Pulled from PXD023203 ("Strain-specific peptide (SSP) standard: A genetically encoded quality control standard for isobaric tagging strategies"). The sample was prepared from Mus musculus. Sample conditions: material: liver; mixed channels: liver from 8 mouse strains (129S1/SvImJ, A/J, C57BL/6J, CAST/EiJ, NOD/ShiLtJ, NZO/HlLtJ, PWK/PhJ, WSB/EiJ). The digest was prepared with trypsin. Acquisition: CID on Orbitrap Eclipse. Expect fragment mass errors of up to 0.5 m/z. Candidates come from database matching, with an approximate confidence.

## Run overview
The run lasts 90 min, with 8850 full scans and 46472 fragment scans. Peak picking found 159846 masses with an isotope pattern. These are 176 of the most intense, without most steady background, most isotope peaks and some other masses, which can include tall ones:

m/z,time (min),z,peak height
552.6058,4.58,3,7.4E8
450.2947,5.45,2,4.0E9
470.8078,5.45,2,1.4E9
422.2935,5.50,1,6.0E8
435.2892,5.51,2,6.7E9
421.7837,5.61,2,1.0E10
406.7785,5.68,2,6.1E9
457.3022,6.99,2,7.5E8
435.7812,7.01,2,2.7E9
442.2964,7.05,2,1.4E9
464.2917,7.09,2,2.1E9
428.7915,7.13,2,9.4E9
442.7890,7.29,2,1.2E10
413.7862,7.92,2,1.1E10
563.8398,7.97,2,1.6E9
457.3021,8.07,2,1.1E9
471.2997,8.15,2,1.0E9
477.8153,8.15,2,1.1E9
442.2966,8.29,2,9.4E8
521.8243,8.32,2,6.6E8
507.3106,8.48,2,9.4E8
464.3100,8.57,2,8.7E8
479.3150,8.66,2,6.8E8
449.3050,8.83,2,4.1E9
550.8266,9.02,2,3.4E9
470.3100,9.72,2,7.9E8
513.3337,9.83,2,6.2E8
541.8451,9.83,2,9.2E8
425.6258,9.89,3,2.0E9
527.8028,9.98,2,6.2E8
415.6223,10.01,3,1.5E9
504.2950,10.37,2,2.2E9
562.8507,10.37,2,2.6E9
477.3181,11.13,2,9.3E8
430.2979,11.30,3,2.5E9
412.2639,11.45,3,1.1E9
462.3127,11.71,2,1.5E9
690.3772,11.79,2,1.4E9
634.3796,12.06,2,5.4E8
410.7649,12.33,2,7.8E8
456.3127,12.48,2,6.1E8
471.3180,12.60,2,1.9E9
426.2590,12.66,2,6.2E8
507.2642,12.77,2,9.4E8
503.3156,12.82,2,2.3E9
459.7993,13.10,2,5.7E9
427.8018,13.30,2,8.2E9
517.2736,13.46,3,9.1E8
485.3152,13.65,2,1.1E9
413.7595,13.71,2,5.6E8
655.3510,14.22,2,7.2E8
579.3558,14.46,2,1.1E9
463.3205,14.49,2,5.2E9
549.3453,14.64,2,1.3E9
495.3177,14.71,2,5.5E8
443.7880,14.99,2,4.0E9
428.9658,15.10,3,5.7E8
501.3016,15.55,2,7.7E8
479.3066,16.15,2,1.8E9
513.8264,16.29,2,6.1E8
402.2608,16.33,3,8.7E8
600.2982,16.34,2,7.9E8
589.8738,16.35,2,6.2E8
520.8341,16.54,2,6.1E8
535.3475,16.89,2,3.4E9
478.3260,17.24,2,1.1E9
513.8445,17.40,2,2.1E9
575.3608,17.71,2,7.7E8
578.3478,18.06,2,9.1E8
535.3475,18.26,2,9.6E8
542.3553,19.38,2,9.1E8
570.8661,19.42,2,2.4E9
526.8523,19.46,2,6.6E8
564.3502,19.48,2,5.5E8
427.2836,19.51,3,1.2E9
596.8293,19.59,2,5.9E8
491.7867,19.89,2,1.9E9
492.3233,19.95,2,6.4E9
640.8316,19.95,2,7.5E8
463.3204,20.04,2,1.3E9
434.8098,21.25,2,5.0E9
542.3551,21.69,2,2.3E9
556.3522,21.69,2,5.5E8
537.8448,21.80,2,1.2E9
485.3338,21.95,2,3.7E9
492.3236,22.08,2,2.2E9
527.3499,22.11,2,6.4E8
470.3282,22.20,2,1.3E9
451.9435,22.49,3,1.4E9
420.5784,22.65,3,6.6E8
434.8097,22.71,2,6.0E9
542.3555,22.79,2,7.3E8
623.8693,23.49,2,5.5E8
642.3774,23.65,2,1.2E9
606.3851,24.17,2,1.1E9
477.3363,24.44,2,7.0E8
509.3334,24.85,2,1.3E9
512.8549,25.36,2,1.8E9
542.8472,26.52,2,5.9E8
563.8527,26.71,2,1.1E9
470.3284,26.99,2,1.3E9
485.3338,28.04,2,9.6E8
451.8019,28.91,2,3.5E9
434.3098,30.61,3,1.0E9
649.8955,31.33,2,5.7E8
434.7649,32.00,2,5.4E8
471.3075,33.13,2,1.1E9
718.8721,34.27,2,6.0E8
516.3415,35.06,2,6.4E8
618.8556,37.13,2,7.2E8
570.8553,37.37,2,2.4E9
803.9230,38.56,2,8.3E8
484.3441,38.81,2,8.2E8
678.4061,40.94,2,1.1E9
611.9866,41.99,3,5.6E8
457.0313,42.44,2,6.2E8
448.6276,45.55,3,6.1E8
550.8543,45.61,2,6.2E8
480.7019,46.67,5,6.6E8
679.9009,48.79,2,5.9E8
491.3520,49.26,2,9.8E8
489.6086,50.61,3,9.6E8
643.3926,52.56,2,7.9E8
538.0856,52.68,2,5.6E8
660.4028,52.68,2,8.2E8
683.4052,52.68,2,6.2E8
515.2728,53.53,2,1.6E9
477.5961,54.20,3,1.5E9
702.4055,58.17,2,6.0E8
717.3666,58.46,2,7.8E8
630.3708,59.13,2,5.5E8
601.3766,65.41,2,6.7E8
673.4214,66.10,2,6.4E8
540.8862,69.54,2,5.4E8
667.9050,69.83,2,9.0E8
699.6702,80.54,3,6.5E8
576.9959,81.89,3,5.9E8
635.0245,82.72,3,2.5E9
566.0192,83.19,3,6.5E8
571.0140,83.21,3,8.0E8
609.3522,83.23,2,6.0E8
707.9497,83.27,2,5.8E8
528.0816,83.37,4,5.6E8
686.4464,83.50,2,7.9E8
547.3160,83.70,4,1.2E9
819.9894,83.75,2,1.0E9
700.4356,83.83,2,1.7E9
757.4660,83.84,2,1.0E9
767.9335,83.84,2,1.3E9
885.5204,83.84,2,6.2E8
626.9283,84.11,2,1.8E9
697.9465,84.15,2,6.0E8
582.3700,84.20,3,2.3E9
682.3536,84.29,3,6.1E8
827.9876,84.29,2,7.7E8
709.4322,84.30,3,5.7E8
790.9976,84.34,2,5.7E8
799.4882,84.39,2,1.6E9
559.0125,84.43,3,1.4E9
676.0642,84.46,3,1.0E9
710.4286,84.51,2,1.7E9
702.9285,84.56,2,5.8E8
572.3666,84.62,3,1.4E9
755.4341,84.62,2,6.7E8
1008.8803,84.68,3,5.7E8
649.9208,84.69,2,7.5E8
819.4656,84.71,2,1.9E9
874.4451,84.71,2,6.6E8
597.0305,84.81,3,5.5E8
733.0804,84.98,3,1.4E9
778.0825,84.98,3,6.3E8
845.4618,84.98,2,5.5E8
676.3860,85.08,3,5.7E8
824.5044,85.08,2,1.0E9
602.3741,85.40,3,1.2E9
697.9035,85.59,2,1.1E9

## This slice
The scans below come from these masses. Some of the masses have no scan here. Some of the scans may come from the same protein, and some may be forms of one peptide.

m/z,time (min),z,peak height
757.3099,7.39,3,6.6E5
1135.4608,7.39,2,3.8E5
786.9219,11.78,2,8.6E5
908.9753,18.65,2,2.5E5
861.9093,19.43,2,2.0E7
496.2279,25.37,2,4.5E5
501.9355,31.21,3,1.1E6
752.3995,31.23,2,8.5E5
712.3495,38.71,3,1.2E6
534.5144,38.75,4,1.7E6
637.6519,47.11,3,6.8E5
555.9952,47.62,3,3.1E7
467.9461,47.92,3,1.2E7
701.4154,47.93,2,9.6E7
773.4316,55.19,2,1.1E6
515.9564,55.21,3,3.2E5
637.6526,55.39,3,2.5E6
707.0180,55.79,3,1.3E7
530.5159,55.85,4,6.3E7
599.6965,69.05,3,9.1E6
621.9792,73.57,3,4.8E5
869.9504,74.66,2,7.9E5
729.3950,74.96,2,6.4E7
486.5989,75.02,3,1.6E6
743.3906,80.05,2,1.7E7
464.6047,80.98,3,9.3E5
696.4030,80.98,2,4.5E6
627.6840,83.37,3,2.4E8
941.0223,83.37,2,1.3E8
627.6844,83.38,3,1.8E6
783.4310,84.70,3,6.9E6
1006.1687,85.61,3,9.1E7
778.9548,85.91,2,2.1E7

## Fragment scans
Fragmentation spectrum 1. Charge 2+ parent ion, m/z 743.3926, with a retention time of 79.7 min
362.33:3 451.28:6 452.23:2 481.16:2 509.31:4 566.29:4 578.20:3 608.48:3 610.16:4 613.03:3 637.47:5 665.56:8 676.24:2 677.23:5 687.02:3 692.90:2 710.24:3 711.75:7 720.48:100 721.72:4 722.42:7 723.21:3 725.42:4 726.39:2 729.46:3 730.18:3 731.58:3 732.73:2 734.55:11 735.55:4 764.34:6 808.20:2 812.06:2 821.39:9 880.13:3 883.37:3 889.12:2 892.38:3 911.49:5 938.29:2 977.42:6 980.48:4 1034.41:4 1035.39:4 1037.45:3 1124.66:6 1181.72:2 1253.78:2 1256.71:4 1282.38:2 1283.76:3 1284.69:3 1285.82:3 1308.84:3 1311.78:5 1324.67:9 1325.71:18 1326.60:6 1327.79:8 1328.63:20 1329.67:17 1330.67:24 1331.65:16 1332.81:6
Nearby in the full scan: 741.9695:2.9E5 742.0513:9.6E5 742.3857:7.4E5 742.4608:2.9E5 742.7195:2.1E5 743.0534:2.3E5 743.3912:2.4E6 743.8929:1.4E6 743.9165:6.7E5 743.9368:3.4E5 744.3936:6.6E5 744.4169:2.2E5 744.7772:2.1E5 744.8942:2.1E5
Shortlist:
1) [TMTpro]-GFGVVFS[Formyl]NGNR (confidence 30%)
2) other (confidence 70%)
Protein: Cytochrome P450 2C29 (Cyp2c29, Q64458), if the peptide is right
Peak annotations:
b1: 362.33
b2: 509.31
b3: 566.29
a4: 637.47
b4: 665.56
y6: 722.42
precursor-H2O 2+: 734.55
y7: 821.39
b6: 911.49
y9: 977.42
y10: 1124.66
b10: 1311.78

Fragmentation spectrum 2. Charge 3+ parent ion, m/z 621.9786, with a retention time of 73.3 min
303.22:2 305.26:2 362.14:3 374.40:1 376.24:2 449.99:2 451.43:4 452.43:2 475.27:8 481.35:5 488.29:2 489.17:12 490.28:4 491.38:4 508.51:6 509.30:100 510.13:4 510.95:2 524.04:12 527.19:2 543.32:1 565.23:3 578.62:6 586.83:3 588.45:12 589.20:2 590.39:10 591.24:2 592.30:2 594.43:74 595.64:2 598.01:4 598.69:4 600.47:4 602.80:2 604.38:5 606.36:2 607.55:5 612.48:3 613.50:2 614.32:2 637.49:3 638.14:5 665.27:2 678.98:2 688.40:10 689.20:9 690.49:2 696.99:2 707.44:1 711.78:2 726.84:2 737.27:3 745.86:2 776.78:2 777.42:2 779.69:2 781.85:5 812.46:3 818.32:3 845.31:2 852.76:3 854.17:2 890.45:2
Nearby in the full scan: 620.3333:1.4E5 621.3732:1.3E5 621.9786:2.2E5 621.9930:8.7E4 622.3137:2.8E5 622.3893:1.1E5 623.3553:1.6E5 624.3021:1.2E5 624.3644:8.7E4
Shortlist:
1) [TMTpro]-QTMFYAEVTDAQR (confidence 90%)
Protein: Uridine diphosphate glucose pyrophosphatase NUDT14 (Nudt14, Q9D142)
Peak annotations:
y4: 489.17
y4 isotope: 490.28
b6 2+: 524.04
b7 2+: 588.45
y5: 590.39
y5 isotope: 591.24
y10 2+: 600.47
b3: 665.27
b9 2+: 688.40
b4: 812.46
y7: 818.32

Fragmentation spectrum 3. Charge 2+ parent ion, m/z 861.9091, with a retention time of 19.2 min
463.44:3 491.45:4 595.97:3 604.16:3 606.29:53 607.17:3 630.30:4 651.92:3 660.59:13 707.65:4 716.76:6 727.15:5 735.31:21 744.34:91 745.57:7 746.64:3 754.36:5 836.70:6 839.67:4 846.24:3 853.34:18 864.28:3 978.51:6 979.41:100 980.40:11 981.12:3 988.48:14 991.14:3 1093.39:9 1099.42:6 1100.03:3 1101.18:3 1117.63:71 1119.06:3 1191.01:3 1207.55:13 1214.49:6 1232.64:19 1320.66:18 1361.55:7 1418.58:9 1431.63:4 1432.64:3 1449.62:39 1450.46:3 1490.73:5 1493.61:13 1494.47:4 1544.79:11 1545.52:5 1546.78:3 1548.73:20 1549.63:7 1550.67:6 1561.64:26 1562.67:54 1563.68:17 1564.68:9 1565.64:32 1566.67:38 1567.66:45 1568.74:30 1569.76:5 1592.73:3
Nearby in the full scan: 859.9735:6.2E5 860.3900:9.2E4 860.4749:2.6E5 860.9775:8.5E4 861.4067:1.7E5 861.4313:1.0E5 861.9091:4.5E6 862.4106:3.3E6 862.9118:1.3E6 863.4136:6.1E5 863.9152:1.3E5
Shortlist:
1) [TMTpro]-GEDEEDNNLEVR (confidence 99%)
Protein: Dolichyl-diphosphooligosaccharide--protein glycosyltransferase subunit 1 (Rpn1, Q91YQ5)
Peak annotations:
a2: 463.44
b3: 606.29
b3 isotope: 607.17
y5: 630.30
b4: 735.31
y6: 744.34
b5: 864.28
b6: 979.41
b6 isotope: 980.40
y8: 988.48
b7: 1093.39
y9-H2O: 1099.42
y9: 1117.63
b8: 1207.55
y10-H2O: 1214.49
y10: 1232.64
b9: 1320.66
y11: 1361.55
b10-H2O: 1431.63
b10: 1449.62
b10 isotope: 1450.46
b11: 1548.73
b11 isotope: 1549.63

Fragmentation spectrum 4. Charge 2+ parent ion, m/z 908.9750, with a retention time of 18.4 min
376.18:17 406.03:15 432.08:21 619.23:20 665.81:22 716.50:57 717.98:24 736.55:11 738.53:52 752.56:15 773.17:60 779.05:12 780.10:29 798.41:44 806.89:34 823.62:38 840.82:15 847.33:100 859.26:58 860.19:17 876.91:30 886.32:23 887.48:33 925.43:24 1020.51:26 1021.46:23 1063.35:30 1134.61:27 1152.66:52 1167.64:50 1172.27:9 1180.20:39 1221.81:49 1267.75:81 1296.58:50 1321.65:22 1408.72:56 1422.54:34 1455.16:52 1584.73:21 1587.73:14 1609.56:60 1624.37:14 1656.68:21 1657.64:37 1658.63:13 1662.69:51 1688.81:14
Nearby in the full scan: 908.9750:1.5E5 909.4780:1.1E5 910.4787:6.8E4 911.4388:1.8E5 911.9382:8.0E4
Shortlist:
1) [TMTpro]-SEEEQSSAS[Formyl]VK[TMTpro] (confidence 90%)
Protein: Heterogeneous nuclear ribonucleoproteins C1/C2 (Hnrnpc, Q9Z204)
Peak annotations:
y3: 665.81
y4: 736.55
y5: 823.62
b8-H2O: 1134.61
b8: 1152.66
y8: 1167.64
b9: 1267.75
y9: 1296.58

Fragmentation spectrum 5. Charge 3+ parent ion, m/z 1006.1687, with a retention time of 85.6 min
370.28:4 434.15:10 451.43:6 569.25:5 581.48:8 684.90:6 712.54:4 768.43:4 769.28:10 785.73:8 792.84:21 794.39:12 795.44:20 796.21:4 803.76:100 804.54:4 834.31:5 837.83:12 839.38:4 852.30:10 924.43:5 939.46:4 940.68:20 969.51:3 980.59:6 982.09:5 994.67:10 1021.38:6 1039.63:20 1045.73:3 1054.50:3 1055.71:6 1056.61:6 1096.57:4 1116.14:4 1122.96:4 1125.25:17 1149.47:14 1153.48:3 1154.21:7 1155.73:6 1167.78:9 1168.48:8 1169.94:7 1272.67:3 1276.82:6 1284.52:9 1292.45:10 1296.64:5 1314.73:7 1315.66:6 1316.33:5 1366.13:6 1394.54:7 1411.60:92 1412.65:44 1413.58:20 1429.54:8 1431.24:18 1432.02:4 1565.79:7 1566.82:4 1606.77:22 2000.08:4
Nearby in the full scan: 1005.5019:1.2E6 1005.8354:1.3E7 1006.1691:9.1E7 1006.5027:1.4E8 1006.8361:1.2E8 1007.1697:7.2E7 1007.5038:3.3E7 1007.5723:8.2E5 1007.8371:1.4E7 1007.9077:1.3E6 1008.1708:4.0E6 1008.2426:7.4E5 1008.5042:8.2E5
Shortlist:
1) [TMTpro]-EFPNPEMFDPGHFLNGNGNFK[TMTpro] (confidence 99%)
Protein: Cytochrome P450 2C29 (Cyp2c29, Q64458)
Peak annotations:
b1: 434.15
y1: 451.43
y3: 712.54
y4: 769.28
y12 2+: 803.76
b12 2+ or y13-H2O 2+: 852.30
y6: 940.68
b14 2+: 982.09
y7: 1054.50
y16-H2O 2+: 1055.71
b7: 1149.47
y8: 1167.78
y20 2+: 1292.45
b8: 1296.64
y9: 1314.73
y9 isotope: 1315.66
b9: 1411.60
b9 isotope: 1412.65
b11: 1565.79
b11 isotope: 1566.82

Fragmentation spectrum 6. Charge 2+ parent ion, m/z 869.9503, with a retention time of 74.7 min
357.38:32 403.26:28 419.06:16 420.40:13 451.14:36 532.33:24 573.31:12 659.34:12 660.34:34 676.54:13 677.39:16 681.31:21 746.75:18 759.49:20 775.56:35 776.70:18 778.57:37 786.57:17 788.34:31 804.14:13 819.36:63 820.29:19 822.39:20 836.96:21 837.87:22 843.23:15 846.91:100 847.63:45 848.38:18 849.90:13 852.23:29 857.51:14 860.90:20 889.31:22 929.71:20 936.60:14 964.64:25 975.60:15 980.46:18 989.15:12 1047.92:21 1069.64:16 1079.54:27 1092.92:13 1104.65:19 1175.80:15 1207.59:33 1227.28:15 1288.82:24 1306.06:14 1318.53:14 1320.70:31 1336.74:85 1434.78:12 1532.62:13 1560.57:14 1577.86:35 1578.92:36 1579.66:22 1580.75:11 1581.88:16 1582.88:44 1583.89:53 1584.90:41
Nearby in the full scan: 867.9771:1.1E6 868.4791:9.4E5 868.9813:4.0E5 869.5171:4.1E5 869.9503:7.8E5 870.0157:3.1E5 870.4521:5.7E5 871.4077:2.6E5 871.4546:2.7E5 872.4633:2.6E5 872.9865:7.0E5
Shortlist:
1) [TMTpro]-NIQVDSPYDIS[Formyl]R (confidence 85%)
2) other (confidence 15%)
Protein: Dolichyl-diphosphooligosaccharide--protein glycosyltransferase subunit 1 (Rpn1, Q91YQ5)
Peak annotations:
y3: 403.26
b2: 532.33
b3: 660.34
y5: 681.31
b4: 759.49
y6: 778.57
y7-NH3: 848.38
b5-NH3: 857.51
precursor-H2O 2+: 860.90
y8: 980.46
y9: 1079.54
y10: 1207.59
y11: 1320.70
b9: 1336.74

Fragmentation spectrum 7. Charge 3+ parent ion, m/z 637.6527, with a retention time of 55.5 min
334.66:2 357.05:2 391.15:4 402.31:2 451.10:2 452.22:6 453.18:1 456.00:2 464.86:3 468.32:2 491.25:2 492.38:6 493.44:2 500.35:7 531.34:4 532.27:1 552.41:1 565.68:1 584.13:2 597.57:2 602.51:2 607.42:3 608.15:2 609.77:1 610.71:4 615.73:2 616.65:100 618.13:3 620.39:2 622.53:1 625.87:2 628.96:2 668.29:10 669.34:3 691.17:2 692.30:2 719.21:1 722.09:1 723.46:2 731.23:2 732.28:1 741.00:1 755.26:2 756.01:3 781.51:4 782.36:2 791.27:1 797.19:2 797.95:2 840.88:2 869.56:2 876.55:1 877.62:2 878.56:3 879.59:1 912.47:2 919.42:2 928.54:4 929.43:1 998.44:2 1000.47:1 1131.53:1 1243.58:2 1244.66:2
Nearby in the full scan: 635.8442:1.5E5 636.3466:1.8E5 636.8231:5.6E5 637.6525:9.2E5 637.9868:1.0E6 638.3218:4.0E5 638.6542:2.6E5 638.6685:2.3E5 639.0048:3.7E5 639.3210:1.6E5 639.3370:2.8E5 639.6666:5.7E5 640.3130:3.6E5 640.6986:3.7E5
Shortlist:
1) [TMTpro]-M[Oxidation]PYTDAMIHEVQR (confidence 75%)
2) [TMTpro]-MPYTDAM[Oxidation]IHEVQR (confidence 25%)
Protein: Cytochrome P450 2C29 (Cyp2c29, Q64458) (or a close relative)
Peak annotations (best match):
y6 2+: 391.15
y3: 402.31
b1: 452.22
b1 isotope: 453.18
y8 2+: 492.38
b6 2+: 500.35
y5: 668.29
y5 isotope: 669.34
b9 2+: 691.17
b10 2+: 755.26
y6: 781.51
y6 isotope: 782.36
b5: 928.54
b5 isotope: 929.43

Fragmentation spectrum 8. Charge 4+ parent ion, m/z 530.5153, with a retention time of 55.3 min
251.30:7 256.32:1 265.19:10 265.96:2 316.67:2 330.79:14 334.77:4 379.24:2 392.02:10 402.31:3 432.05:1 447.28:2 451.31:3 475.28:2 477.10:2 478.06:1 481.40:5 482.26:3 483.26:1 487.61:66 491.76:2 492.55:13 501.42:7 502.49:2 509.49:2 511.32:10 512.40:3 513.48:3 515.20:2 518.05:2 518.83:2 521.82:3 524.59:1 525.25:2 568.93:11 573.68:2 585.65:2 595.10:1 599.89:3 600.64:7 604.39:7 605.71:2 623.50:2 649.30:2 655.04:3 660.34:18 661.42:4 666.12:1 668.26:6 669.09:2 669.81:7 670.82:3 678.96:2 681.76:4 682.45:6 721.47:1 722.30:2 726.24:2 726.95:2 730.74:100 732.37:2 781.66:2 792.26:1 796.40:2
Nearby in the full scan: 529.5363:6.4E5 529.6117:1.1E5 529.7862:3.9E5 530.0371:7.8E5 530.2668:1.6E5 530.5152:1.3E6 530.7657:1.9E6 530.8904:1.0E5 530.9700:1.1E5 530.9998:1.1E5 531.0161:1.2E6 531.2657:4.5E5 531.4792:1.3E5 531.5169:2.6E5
Shortlist:
1) [TMTpro]-SHMPYTDAMIHEVQR (confidence 99%)
Protein: Cytochrome P450 2C29 (Cyp2c29, Q64458) (or a close relative)
Peak annotations:
b2 2+: 265.19
b3 2+: 330.79
b1: 392.02
y3: 402.31
y12 3+: 487.61
y8 2+: 492.55
b6 2+ or b2-H2O: 511.32
b7 2+: 568.93
b8 2+: 604.39
b3: 660.34
b3 isotope: 661.42
y5: 668.26
y5 isotope: 669.09
b9 2+: 669.81
y11 2+: 681.76
y12 2+: 730.74

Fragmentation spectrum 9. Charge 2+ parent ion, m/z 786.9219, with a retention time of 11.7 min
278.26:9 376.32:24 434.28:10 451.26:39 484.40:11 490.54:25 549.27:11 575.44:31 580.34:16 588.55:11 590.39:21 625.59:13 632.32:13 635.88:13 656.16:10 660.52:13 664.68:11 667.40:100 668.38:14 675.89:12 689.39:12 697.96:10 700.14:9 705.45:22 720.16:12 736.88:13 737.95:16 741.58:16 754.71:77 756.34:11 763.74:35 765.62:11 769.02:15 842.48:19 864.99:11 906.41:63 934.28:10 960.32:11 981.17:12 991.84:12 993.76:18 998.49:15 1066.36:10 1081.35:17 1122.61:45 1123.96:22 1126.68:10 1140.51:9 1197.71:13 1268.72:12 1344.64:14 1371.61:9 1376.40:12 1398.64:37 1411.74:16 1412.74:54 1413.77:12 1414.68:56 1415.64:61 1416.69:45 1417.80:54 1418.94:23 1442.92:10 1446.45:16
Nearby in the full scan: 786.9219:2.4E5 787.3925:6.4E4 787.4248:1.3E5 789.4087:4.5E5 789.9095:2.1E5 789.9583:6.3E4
Shortlist:
1) [TMTpro]-AAQTS[Formyl]DSEK[TMTpro] (confidence 45%)
2) [TMTpro]-AAQT[Formyl]SDSEK[TMTpro] (confidence 40%)
3) other (confidence 15%)
Protein: Transaldolase (Taldo1, Q93092)
Peak annotations (best match):
b1: 376.32
y1-NH3: 434.28
y1: 451.26
b3: 575.44
y2: 580.34
y3: 667.40
y3 isotope: 668.38
b6: 906.41
y6: 998.49
b8: 1122.61
y7: 1126.68
y8: 1197.71

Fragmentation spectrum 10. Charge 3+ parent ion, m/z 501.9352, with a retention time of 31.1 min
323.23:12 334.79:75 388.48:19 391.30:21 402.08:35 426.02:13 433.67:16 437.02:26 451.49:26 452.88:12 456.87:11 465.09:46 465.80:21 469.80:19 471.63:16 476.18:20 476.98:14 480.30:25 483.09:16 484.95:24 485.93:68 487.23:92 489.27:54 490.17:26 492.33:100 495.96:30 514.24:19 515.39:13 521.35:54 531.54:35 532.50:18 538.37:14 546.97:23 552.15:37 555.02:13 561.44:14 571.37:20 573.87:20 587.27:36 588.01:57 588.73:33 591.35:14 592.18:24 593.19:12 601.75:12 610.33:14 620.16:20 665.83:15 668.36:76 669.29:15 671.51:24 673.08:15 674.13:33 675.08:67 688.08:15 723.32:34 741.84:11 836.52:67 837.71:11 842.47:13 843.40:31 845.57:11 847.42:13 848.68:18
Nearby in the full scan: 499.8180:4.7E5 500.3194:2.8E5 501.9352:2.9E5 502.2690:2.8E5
Relative to scan 8, this peptide measures about 615.25 Da lighter. Recurring here: that scan's y3, y5 and y8 2+.
Shortlist:
1) [TMTpro]-TDAMIHEVQR (confidence 99%)
Protein: Cytochrome P450 2C29 (Cyp2c29, Q64458) (or a close relative)
Peak annotations:
y5 2+: 334.79
y6 2+: 391.30
y3: 402.08
y7 2+: 456.87
b6 2+: 487.23
y8 2+: 492.33
b2: 521.35
y4: 531.54
b7 2+: 552.15
y5: 668.36
y5 isotope: 669.29
b4: 723.32
b5: 836.52
b5 isotope: 837.71

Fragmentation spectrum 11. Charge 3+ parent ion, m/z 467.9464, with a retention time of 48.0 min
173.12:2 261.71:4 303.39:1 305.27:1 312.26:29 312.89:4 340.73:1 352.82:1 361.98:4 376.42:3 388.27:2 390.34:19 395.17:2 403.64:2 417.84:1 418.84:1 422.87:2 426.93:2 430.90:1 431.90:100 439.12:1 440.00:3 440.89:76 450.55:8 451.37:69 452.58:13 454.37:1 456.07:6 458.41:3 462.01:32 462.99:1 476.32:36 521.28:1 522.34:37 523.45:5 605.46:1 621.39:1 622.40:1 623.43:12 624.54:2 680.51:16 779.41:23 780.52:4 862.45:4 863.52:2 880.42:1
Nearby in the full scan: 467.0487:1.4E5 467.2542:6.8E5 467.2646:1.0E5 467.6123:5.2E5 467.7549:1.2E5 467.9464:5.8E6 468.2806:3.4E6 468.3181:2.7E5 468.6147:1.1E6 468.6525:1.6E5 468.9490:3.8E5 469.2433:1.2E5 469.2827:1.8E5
Shortlist:
1) [TMTpro]-YPDVTAK[TMTpro] (confidence 99%)
Protein: Cytochrome P450 2C29 (Cyp2c29, Q64458) (or a close relative)
Peak annotations:
y2 2+: 261.71
y3 2+: 312.26
y4 2+: 361.98
b4 2+: 390.34
b5-H2O 2+: 431.90
b5 2+: 440.89
y1: 451.37
precursor-H2O 3+: 462.01
b6 2+: 476.32
y2: 522.34
y2 isotope: 523.45
y3: 623.43
y3 isotope: 624.54
b3: 680.51
b4: 779.41
b4 isotope: 780.52
b5-H2O: 862.45
b5-H2O isotope: 863.52

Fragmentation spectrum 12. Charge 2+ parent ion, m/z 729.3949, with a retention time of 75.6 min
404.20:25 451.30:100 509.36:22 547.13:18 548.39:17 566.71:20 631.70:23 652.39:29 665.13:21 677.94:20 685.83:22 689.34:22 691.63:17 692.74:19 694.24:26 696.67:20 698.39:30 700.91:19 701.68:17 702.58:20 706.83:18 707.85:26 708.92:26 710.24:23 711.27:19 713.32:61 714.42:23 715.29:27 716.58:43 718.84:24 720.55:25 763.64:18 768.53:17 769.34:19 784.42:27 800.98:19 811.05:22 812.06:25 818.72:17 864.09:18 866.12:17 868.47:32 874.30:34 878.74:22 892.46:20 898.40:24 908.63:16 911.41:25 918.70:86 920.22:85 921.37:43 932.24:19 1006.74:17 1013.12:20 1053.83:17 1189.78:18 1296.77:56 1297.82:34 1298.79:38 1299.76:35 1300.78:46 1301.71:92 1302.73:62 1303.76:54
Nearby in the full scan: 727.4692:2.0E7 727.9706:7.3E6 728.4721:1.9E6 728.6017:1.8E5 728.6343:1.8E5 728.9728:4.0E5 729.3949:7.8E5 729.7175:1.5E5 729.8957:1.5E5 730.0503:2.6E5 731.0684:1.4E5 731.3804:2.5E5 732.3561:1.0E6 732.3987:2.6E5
Shortlist:
1) [TMTpro]-GFGVVFSNGNR (confidence 90%)
Protein: Cytochrome P450 2C29 (Cyp2c29, Q64458)
Peak annotations:
b2: 509.36
y5: 547.13
b3-H2O: 548.39
y6: 694.24
precursor-H2O 2+: 720.55
y8: 892.46
b6: 911.41

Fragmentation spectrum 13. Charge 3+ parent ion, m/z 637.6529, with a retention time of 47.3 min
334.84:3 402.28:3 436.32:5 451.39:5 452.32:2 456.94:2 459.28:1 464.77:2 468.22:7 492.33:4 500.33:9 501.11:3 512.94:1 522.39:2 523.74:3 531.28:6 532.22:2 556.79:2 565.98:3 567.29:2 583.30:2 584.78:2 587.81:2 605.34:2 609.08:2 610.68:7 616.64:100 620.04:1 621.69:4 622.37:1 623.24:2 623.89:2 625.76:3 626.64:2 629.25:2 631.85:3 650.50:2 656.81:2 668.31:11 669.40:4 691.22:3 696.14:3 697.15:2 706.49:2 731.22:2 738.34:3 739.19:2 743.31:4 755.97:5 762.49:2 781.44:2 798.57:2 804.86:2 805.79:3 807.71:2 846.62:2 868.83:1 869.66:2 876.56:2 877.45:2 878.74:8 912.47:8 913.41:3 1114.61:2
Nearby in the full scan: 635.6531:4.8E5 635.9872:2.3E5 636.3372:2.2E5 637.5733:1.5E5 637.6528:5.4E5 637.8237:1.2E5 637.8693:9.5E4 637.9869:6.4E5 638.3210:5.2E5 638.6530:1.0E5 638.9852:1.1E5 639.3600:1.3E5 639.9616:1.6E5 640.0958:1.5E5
Relative to scan 8, this peptide measures about 208.10 Da lighter. Shared peaks include scan 8's y3 and y5. Moved by the same mass, divided by the ion's charge: that scan's b9 2+ to 565.98 (b7 2+ here).
Shortlist:
1) [TMTpro]-MPYTDAM[Oxidation]IHEVQR (confidence 95%)
Protein: Cytochrome P450 2C29 (Cyp2c29, Q64458) (or a close relative)
Peak annotations:
y3: 402.28
b1: 436.32
y8 2+: 500.33
y4: 531.28
y4 isotope: 532.22
b7 2+: 565.98
y5: 668.31
y5 isotope: 669.40
y12 2+: 738.34
y6: 781.44
b5: 912.47
b5 isotope: 913.41
y9: 1114.61

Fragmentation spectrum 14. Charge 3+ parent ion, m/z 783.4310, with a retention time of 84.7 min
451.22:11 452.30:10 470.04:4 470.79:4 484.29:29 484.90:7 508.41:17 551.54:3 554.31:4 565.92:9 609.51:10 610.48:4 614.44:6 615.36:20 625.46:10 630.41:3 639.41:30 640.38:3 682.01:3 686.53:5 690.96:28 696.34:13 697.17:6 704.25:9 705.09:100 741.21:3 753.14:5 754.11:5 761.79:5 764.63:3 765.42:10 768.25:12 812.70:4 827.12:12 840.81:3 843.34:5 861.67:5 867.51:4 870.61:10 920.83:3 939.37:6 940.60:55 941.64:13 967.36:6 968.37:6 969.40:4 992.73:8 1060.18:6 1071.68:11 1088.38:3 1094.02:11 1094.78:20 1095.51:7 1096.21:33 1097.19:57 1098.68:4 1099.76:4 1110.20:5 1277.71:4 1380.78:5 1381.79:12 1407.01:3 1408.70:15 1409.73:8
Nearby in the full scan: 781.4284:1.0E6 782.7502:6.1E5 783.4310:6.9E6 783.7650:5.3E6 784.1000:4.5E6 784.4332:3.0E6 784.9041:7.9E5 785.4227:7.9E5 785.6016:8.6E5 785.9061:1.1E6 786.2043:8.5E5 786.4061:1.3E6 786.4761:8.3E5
Shortlist:
1) [TMTpro]-K[TMTpro]S[Formyl]DYFMPFSTGK[TMTpro] (confidence 90%)
Protein: Cytochrome P450 2C29 (Cyp2c29, Q64458) (or a close relative)
Peak annotations:
y1: 451.22
y6 2+: 470.79
b3 2+: 484.29
y2: 508.41
b4 2+: 565.92
y3: 609.51
y3 isotope: 610.48
b5 2+: 639.41
y4: 696.34
y4 isotope: 697.17
b6 2+: 705.09
b8 2+: 827.12
b9 2+: 870.61
y6: 940.60
y6 isotope: 941.64
y7: 1071.68
b5: 1277.71
y9: 1381.79
b6: 1408.70
b6 isotope: 1409.73

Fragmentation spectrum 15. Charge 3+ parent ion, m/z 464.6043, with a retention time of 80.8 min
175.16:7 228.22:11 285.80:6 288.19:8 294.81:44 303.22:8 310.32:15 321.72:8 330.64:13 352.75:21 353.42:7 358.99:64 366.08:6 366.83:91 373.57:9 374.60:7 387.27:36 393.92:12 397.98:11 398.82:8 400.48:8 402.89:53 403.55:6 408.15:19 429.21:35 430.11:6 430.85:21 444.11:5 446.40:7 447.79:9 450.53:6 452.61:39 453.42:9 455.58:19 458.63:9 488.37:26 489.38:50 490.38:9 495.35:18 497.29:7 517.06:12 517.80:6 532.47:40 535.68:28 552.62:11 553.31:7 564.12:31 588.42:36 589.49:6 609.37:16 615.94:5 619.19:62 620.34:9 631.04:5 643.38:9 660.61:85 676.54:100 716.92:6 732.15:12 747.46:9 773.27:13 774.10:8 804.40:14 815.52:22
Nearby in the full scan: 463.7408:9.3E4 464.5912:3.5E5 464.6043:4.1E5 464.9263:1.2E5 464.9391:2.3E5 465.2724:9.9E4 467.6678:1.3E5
Shortlist:
1) [TMTpro]-ALVQGMEAIR (confidence 99%)
Protein: Indoleamine 2,3-dioxygenase 2 (Ido2, Q8R0V5)
Peak annotations:
y1: 175.16
y2: 288.19
y5 2+: 310.32
y3 or b4 2+: 358.99
b5 2+: 387.27
y7 2+: 402.89
y8 2+ or b6 2+: 452.61
precursor-H2O 3+: 458.63
y4: 488.37
b2: 489.38
b2 isotope: 490.38
b3: 588.42
b3 isotope: 589.49
b9 2+: 609.37
y5: 619.19
y5 isotope: 620.34
y6: 676.54
y7: 804.40

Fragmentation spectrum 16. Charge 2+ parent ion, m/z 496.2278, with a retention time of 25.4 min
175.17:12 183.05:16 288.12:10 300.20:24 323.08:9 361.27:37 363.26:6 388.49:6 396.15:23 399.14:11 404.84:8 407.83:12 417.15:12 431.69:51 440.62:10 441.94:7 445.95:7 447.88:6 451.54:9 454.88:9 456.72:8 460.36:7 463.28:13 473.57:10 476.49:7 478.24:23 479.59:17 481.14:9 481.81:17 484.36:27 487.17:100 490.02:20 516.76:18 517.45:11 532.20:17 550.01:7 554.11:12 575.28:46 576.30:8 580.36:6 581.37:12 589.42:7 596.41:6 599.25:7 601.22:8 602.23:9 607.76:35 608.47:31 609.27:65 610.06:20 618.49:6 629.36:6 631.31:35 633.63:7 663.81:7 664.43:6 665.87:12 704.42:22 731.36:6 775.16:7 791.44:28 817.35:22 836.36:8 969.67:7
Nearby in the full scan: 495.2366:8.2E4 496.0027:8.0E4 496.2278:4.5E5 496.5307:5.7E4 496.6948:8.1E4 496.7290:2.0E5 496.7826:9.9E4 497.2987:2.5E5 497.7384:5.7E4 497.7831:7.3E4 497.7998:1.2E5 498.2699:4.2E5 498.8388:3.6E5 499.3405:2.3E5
Shortlist:
1) [Acetyl]-SASEDVWR (confidence 99%)
Protein: Sulfotransferase 1B1 (Sult1b1, Q9QWG7)
Peak annotations:
y1: 175.17
b2-H2O: 183.05
b3: 288.12
y2: 361.27
y6 2+: 396.15
b4-H2O: 399.14
b4: 417.15
y7 2+: 431.69
y3: 460.36
precursor-H2O 2+: 487.17
b5: 532.20
y4: 575.28
y4 isotope: 576.30
b6: 631.31
y5: 704.42
y6: 791.44
b7: 817.35

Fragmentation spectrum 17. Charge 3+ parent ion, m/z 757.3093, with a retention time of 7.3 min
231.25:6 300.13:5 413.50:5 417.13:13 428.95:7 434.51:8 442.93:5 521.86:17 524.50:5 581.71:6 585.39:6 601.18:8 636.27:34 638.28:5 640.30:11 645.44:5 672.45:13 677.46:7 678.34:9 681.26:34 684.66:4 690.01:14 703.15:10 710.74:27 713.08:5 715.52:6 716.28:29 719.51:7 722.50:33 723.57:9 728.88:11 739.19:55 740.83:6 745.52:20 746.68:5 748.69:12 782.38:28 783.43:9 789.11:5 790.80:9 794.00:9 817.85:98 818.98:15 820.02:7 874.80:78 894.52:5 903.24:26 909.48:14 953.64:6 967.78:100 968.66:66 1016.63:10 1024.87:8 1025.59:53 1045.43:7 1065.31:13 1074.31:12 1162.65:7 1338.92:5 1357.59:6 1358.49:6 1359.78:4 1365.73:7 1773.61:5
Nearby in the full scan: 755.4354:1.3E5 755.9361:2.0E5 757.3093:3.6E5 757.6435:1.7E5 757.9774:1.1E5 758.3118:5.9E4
Shortlist:
1) [TMTpro]-EPEEGEDDRDSANGEDDS (confidence 99%)
Protein: Heterogeneous nuclear ribonucleoproteins C1/C2 (Hnrnpc, Q9Z204)
Peak annotations:
y5: 521.86
y11-H2O 2+: 581.71
y6: 636.27
b9-H2O 2+: 672.45
b9 2+: 681.26
y13 2+: 713.08
b10 2+: 739.19
b11 2+: 782.38
y8: 794.00
b12 2+: 817.85
b13 2+: 874.80
b14-H2O 2+: 894.52
b14 2+: 903.24
y9: 909.48
b15 2+: 967.78
b16-H2O 2+: 1016.63
b16 2+: 1025.59
y10: 1065.31
b17-H2O 2+ or b17-NH3 2+: 1074.31

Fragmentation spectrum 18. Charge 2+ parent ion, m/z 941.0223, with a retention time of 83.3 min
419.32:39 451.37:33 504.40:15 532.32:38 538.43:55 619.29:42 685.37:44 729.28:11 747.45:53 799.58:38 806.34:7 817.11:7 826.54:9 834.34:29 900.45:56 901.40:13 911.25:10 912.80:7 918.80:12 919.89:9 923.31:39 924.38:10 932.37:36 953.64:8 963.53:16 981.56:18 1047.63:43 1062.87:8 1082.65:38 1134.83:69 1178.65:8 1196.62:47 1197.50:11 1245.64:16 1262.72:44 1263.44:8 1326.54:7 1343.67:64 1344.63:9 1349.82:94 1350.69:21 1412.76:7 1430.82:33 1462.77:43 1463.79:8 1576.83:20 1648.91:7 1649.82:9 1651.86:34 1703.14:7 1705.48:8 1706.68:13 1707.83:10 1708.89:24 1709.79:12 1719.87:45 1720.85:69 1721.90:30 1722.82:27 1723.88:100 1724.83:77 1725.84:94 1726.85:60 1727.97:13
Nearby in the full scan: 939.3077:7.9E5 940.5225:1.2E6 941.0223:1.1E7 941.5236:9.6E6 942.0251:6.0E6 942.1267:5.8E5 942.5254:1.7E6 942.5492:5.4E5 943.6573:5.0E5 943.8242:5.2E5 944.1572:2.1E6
Shortlist:
1) [TMTpro]-NISQSFTNFSK[TMTpro] (confidence 99%)
Protein: Cytochrome P450 2C29 (Cyp2c29, Q64458)
Peak annotations:
b1: 419.32
y1: 451.37
a2: 504.40
b2: 532.32
y2: 538.43
b3: 619.29
y3: 685.37
b4-H2O: 729.28
b4: 747.45
y4: 799.58
a5: 806.34
b5: 834.34
y5: 900.45
y5 isotope: 901.40
precursor-H2O 2+: 932.37
a6: 953.64
b6-H2O: 963.53
b6: 981.56
y6: 1047.63
b7: 1082.65
y7: 1134.83
b8-H2O: 1178.65
b8: 1196.62
b8 isotope: 1197.50
y8-NH3: 1245.64
y8: 1262.72
b9-NH3: 1326.54
b9: 1343.67
b9 isotope: 1344.63
y9: 1349.82
y9 isotope: 1350.69
b10-H2O: 1412.76
b10: 1430.82
y10: 1462.77
y10 isotope: 1463.79

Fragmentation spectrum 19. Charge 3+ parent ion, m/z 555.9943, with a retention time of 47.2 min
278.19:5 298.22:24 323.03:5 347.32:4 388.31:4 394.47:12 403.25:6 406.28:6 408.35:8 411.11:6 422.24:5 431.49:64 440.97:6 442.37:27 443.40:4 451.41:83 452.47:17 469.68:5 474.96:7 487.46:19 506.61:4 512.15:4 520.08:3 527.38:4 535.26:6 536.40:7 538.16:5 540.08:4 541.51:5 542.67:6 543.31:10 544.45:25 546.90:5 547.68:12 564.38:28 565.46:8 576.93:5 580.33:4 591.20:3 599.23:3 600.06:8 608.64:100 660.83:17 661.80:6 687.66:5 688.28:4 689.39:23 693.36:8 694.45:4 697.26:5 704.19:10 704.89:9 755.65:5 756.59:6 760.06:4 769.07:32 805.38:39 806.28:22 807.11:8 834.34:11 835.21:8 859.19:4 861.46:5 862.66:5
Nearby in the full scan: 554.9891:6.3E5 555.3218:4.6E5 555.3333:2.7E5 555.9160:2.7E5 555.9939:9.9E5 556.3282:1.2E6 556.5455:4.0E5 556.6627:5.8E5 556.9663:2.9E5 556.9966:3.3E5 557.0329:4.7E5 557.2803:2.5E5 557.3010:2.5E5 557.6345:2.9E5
Shortlist:
1) [TMTpro]-TPNTSPAELK[TMTpro] (confidence 99%)
Protein: Vitamin D-binding protein (Gc, P21614)
Peak annotations:
b5-H2O 2+: 394.47
b1: 406.28
y5 2+: 431.49
y1: 451.41
y1 isotope: 452.47
b7 2+: 487.46
y2: 564.38
y2 isotope: 565.46
b9 2+: 608.64
y3: 693.36
y3 isotope: 694.45
b5: 805.38
b5 isotope: 806.28
y5: 861.46

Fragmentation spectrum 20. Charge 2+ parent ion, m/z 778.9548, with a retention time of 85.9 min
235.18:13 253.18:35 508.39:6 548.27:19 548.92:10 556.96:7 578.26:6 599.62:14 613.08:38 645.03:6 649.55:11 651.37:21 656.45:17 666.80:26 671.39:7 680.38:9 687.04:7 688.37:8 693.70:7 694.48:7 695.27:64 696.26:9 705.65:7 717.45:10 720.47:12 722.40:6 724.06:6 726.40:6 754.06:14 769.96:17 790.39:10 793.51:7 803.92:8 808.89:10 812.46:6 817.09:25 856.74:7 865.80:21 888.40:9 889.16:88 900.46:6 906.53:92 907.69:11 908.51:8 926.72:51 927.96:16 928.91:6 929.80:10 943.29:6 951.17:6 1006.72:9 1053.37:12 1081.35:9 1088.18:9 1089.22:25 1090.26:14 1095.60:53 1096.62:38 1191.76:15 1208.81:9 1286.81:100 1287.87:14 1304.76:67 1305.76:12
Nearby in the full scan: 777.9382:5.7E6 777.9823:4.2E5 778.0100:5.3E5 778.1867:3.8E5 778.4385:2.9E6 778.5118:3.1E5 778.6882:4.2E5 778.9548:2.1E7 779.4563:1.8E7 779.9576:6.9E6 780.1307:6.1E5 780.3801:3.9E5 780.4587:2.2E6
Shortlist:
1) [TMTpro]-FIDLLPTSLPH (confidence 95%)
Protein: Cytochrome P450 2C29 (Cyp2c29, Q64458)
Peak annotations:
y2-H2O: 235.18
y2: 253.18
y6: 651.37
b3: 680.38
precursor-H2O 2+: 769.96
b4: 793.51
b5: 906.53
b5 isotope: 907.69
b8: 1191.76
b9-H2O: 1286.81
b9-H2O isotope: 1287.87
b9: 1304.76
b9 isotope: 1305.76

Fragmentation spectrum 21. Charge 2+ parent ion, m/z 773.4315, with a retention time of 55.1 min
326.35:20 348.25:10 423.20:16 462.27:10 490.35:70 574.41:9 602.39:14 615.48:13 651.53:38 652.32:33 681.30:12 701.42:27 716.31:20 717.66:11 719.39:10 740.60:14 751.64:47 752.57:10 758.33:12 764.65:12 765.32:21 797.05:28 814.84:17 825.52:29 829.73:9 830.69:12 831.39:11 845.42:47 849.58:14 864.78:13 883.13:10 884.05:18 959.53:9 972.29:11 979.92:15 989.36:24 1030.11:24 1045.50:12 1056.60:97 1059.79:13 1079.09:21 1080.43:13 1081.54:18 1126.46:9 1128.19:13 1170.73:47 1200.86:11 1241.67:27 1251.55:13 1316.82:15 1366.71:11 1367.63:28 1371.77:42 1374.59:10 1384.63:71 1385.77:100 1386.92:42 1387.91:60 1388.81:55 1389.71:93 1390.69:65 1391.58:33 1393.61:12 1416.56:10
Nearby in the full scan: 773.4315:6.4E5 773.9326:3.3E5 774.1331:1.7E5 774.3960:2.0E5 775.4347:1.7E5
Shortlist:
1) [TMTpro]-ANPEEVTQVVR (confidence 99%)
Protein: 3'-5' exoribonuclease HELZ2 (Helz2, E9QAM5)
Peak annotations:
a1: 348.25
a2: 462.27
b2: 490.35
y5: 602.39
y6: 701.42
b4: 716.31
precursor-H2O 2+: 764.65
b5: 845.42
y8: 959.53
b7: 1045.50
y9: 1056.60
y10: 1170.73
b10: 1371.77

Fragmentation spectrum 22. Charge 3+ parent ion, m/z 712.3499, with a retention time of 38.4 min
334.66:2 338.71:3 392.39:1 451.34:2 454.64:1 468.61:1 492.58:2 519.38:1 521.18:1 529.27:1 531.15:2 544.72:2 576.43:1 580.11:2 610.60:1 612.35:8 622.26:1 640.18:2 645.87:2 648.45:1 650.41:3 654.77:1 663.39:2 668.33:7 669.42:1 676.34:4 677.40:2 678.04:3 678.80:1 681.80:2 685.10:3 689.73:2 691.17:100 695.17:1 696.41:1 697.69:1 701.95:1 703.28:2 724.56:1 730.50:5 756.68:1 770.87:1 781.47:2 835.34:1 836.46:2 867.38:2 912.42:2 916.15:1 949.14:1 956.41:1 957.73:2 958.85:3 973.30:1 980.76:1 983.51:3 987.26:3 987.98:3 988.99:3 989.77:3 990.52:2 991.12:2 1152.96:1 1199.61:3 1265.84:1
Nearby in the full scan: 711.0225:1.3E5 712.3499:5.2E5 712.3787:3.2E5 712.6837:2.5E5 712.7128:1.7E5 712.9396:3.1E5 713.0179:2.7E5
Relative to scan 8, this peptide measures about 16.00 Da heavier. Shared peaks include that scan's y5, y11 2+ and y12 2+. Shifted by that mass, divided by the ion's charge: that scan's b3 to 676.34, b3 2+ to 338.71, b8 2+ to 612.35, b9 2+ to 678.04.
Shortlist:
1) [TMTpro]-SHM[Oxidation]PYTDAMIHEVQR (confidence 99%)
Protein: Cytochrome P450 2C29 (Cyp2c29, Q64458) (or a close relative)
Peak annotations:
b3 2+: 338.71
b8 2+: 612.35
y5-H2O: 650.41
y5: 668.33
y5 isotope: 669.42
b3: 676.34
b3 isotope: 677.40
b9 2+: 678.04
y11 2+: 681.80
y12 2+: 730.50
y6: 781.47
b12 2+: 867.38
y8: 983.51
y10: 1199.61

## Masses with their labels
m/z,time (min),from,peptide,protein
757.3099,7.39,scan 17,[TMTpro]-EPEEGEDDRDSANGEDDS,Hnrnpc
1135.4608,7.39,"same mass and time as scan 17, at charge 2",[TMTpro]-EPEEGEDDRDSANGEDDS,Hnrnpc
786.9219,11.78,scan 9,[TMTpro]-AAQTS[Formyl]DSEK[TMTpro] (site uncertain),Taldo1
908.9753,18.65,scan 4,[TMTpro]-SEEEQSSAS[Formyl]VK[TMTpro],Hnrnpc
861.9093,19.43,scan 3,[TMTpro]-GEDEEDNNLEVR,Rpn1
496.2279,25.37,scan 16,[Acetyl]-SASEDVWR,Sult1b1
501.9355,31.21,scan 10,[TMTpro]-TDAMIHEVQR,Cyp2c29 (or a close relative)
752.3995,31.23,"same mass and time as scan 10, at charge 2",[TMTpro]-TDAMIHEVQR,Cyp2c29 (or a close relative)
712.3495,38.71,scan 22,[TMTpro]-SHM[Oxidation]PYTDAMIHEVQR,Cyp2c29 (or a close relative)
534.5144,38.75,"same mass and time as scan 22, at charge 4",[TMTpro]-SHM[Oxidation]PYTDAMIHEVQR,Cyp2c29 (or a close relative)
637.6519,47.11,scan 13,[TMTpro]-MPYTDAM[Oxidation]IHEVQR,Cyp2c29 (or a close relative)
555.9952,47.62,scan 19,[TMTpro]-TPNTSPAELK[TMTpro],Gc
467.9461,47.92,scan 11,[TMTpro]-YPDVTAK[TMTpro],Cyp2c29 (or a close relative)
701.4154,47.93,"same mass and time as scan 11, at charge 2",[TMTpro]-YPDVTAK[TMTpro],Cyp2c29 (or a close relative)
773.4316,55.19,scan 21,[TMTpro]-ANPEEVTQVVR,Helz2
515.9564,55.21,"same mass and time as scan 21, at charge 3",[TMTpro]-ANPEEVTQVVR,Helz2
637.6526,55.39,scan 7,[TMTpro]-M[Oxidation]PYTDAMIHEVQR (site uncertain),Cyp2c29 (or a close relative)
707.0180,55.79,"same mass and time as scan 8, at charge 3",[TMTpro]-SHMPYTDAMIHEVQR,Cyp2c29 (or a close relative)
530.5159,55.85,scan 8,[TMTpro]-SHMPYTDAMIHEVQR,Cyp2c29 (or a close relative)
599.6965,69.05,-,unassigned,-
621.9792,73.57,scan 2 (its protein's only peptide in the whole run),[TMTpro]-QTMFYAEVTDAQR,Nudt14 (rests on one peptide)
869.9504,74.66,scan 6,[TMTpro]-NIQVDSPYDIS[Formyl]R,Rpn1
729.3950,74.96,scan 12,[TMTpro]-GFGVVFSNGNR,Cyp2c29
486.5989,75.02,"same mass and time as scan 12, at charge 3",[TMTpro]-GFGVVFSNGNR,Cyp2c29
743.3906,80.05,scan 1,[TMTpro]-GFGVVFS[Formyl]NGNR (only a guess),"Cyp2c29, if the peptide is right"
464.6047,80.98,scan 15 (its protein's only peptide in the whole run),[TMTpro]-ALVQGMEAIR,Ido2 (rests on one peptide)
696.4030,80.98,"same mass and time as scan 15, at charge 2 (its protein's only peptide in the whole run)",[TMTpro]-ALVQGMEAIR,Ido2 (rests on one peptide)
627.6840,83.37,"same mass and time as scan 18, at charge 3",[TMTpro]-NISQSFTNFSK[TMTpro],Cyp2c29
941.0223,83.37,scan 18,[TMTpro]-NISQSFTNFSK[TMTpro],Cyp2c29
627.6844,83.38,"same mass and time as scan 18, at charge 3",[TMTpro]-NISQSFTNFSK[TMTpro],Cyp2c29
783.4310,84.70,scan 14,[TMTpro]-K[TMTpro]S[Formyl]DYFMPFSTGK[TMTpro],Cyp2c29 (or a close relative)
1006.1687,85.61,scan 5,[TMTpro]-EFPNPEMFDPGHFLNGNGNFK[TMTpro],Cyp2c29
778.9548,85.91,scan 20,[TMTpro]-FIDLLPTSLPH,Cyp2c29

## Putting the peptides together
- Scans 3 and 6: 2 peptides of Dolichyl-diphosphooligosaccharide--protein glycosyltransferase subunit 1 (Rpn1, Q91YQ5). These scans cover residues 91-102 and 381-392 of its 608 residues.
- Scans 4 and 17: 2 peptides of Heterogeneous nuclear ribonucleoproteins C1/C2 (Hnrnpc, Q9Z204). These scans cover residues 241-251 and 296-313 of its 313 residues.
- Scans 5, 7, 8, 10, 11, 12, 13, 14, 18, 20 and 22: 9 peptides of Cytochrome P450 2C29 (Cyp2c29, Q64458). These scans cover residues 49-59, 109-119, 316-322, 343-368 and 400-432 of its 490 residues. 5 of the peptides could also come from a close relative. Scan 1 may belong here too.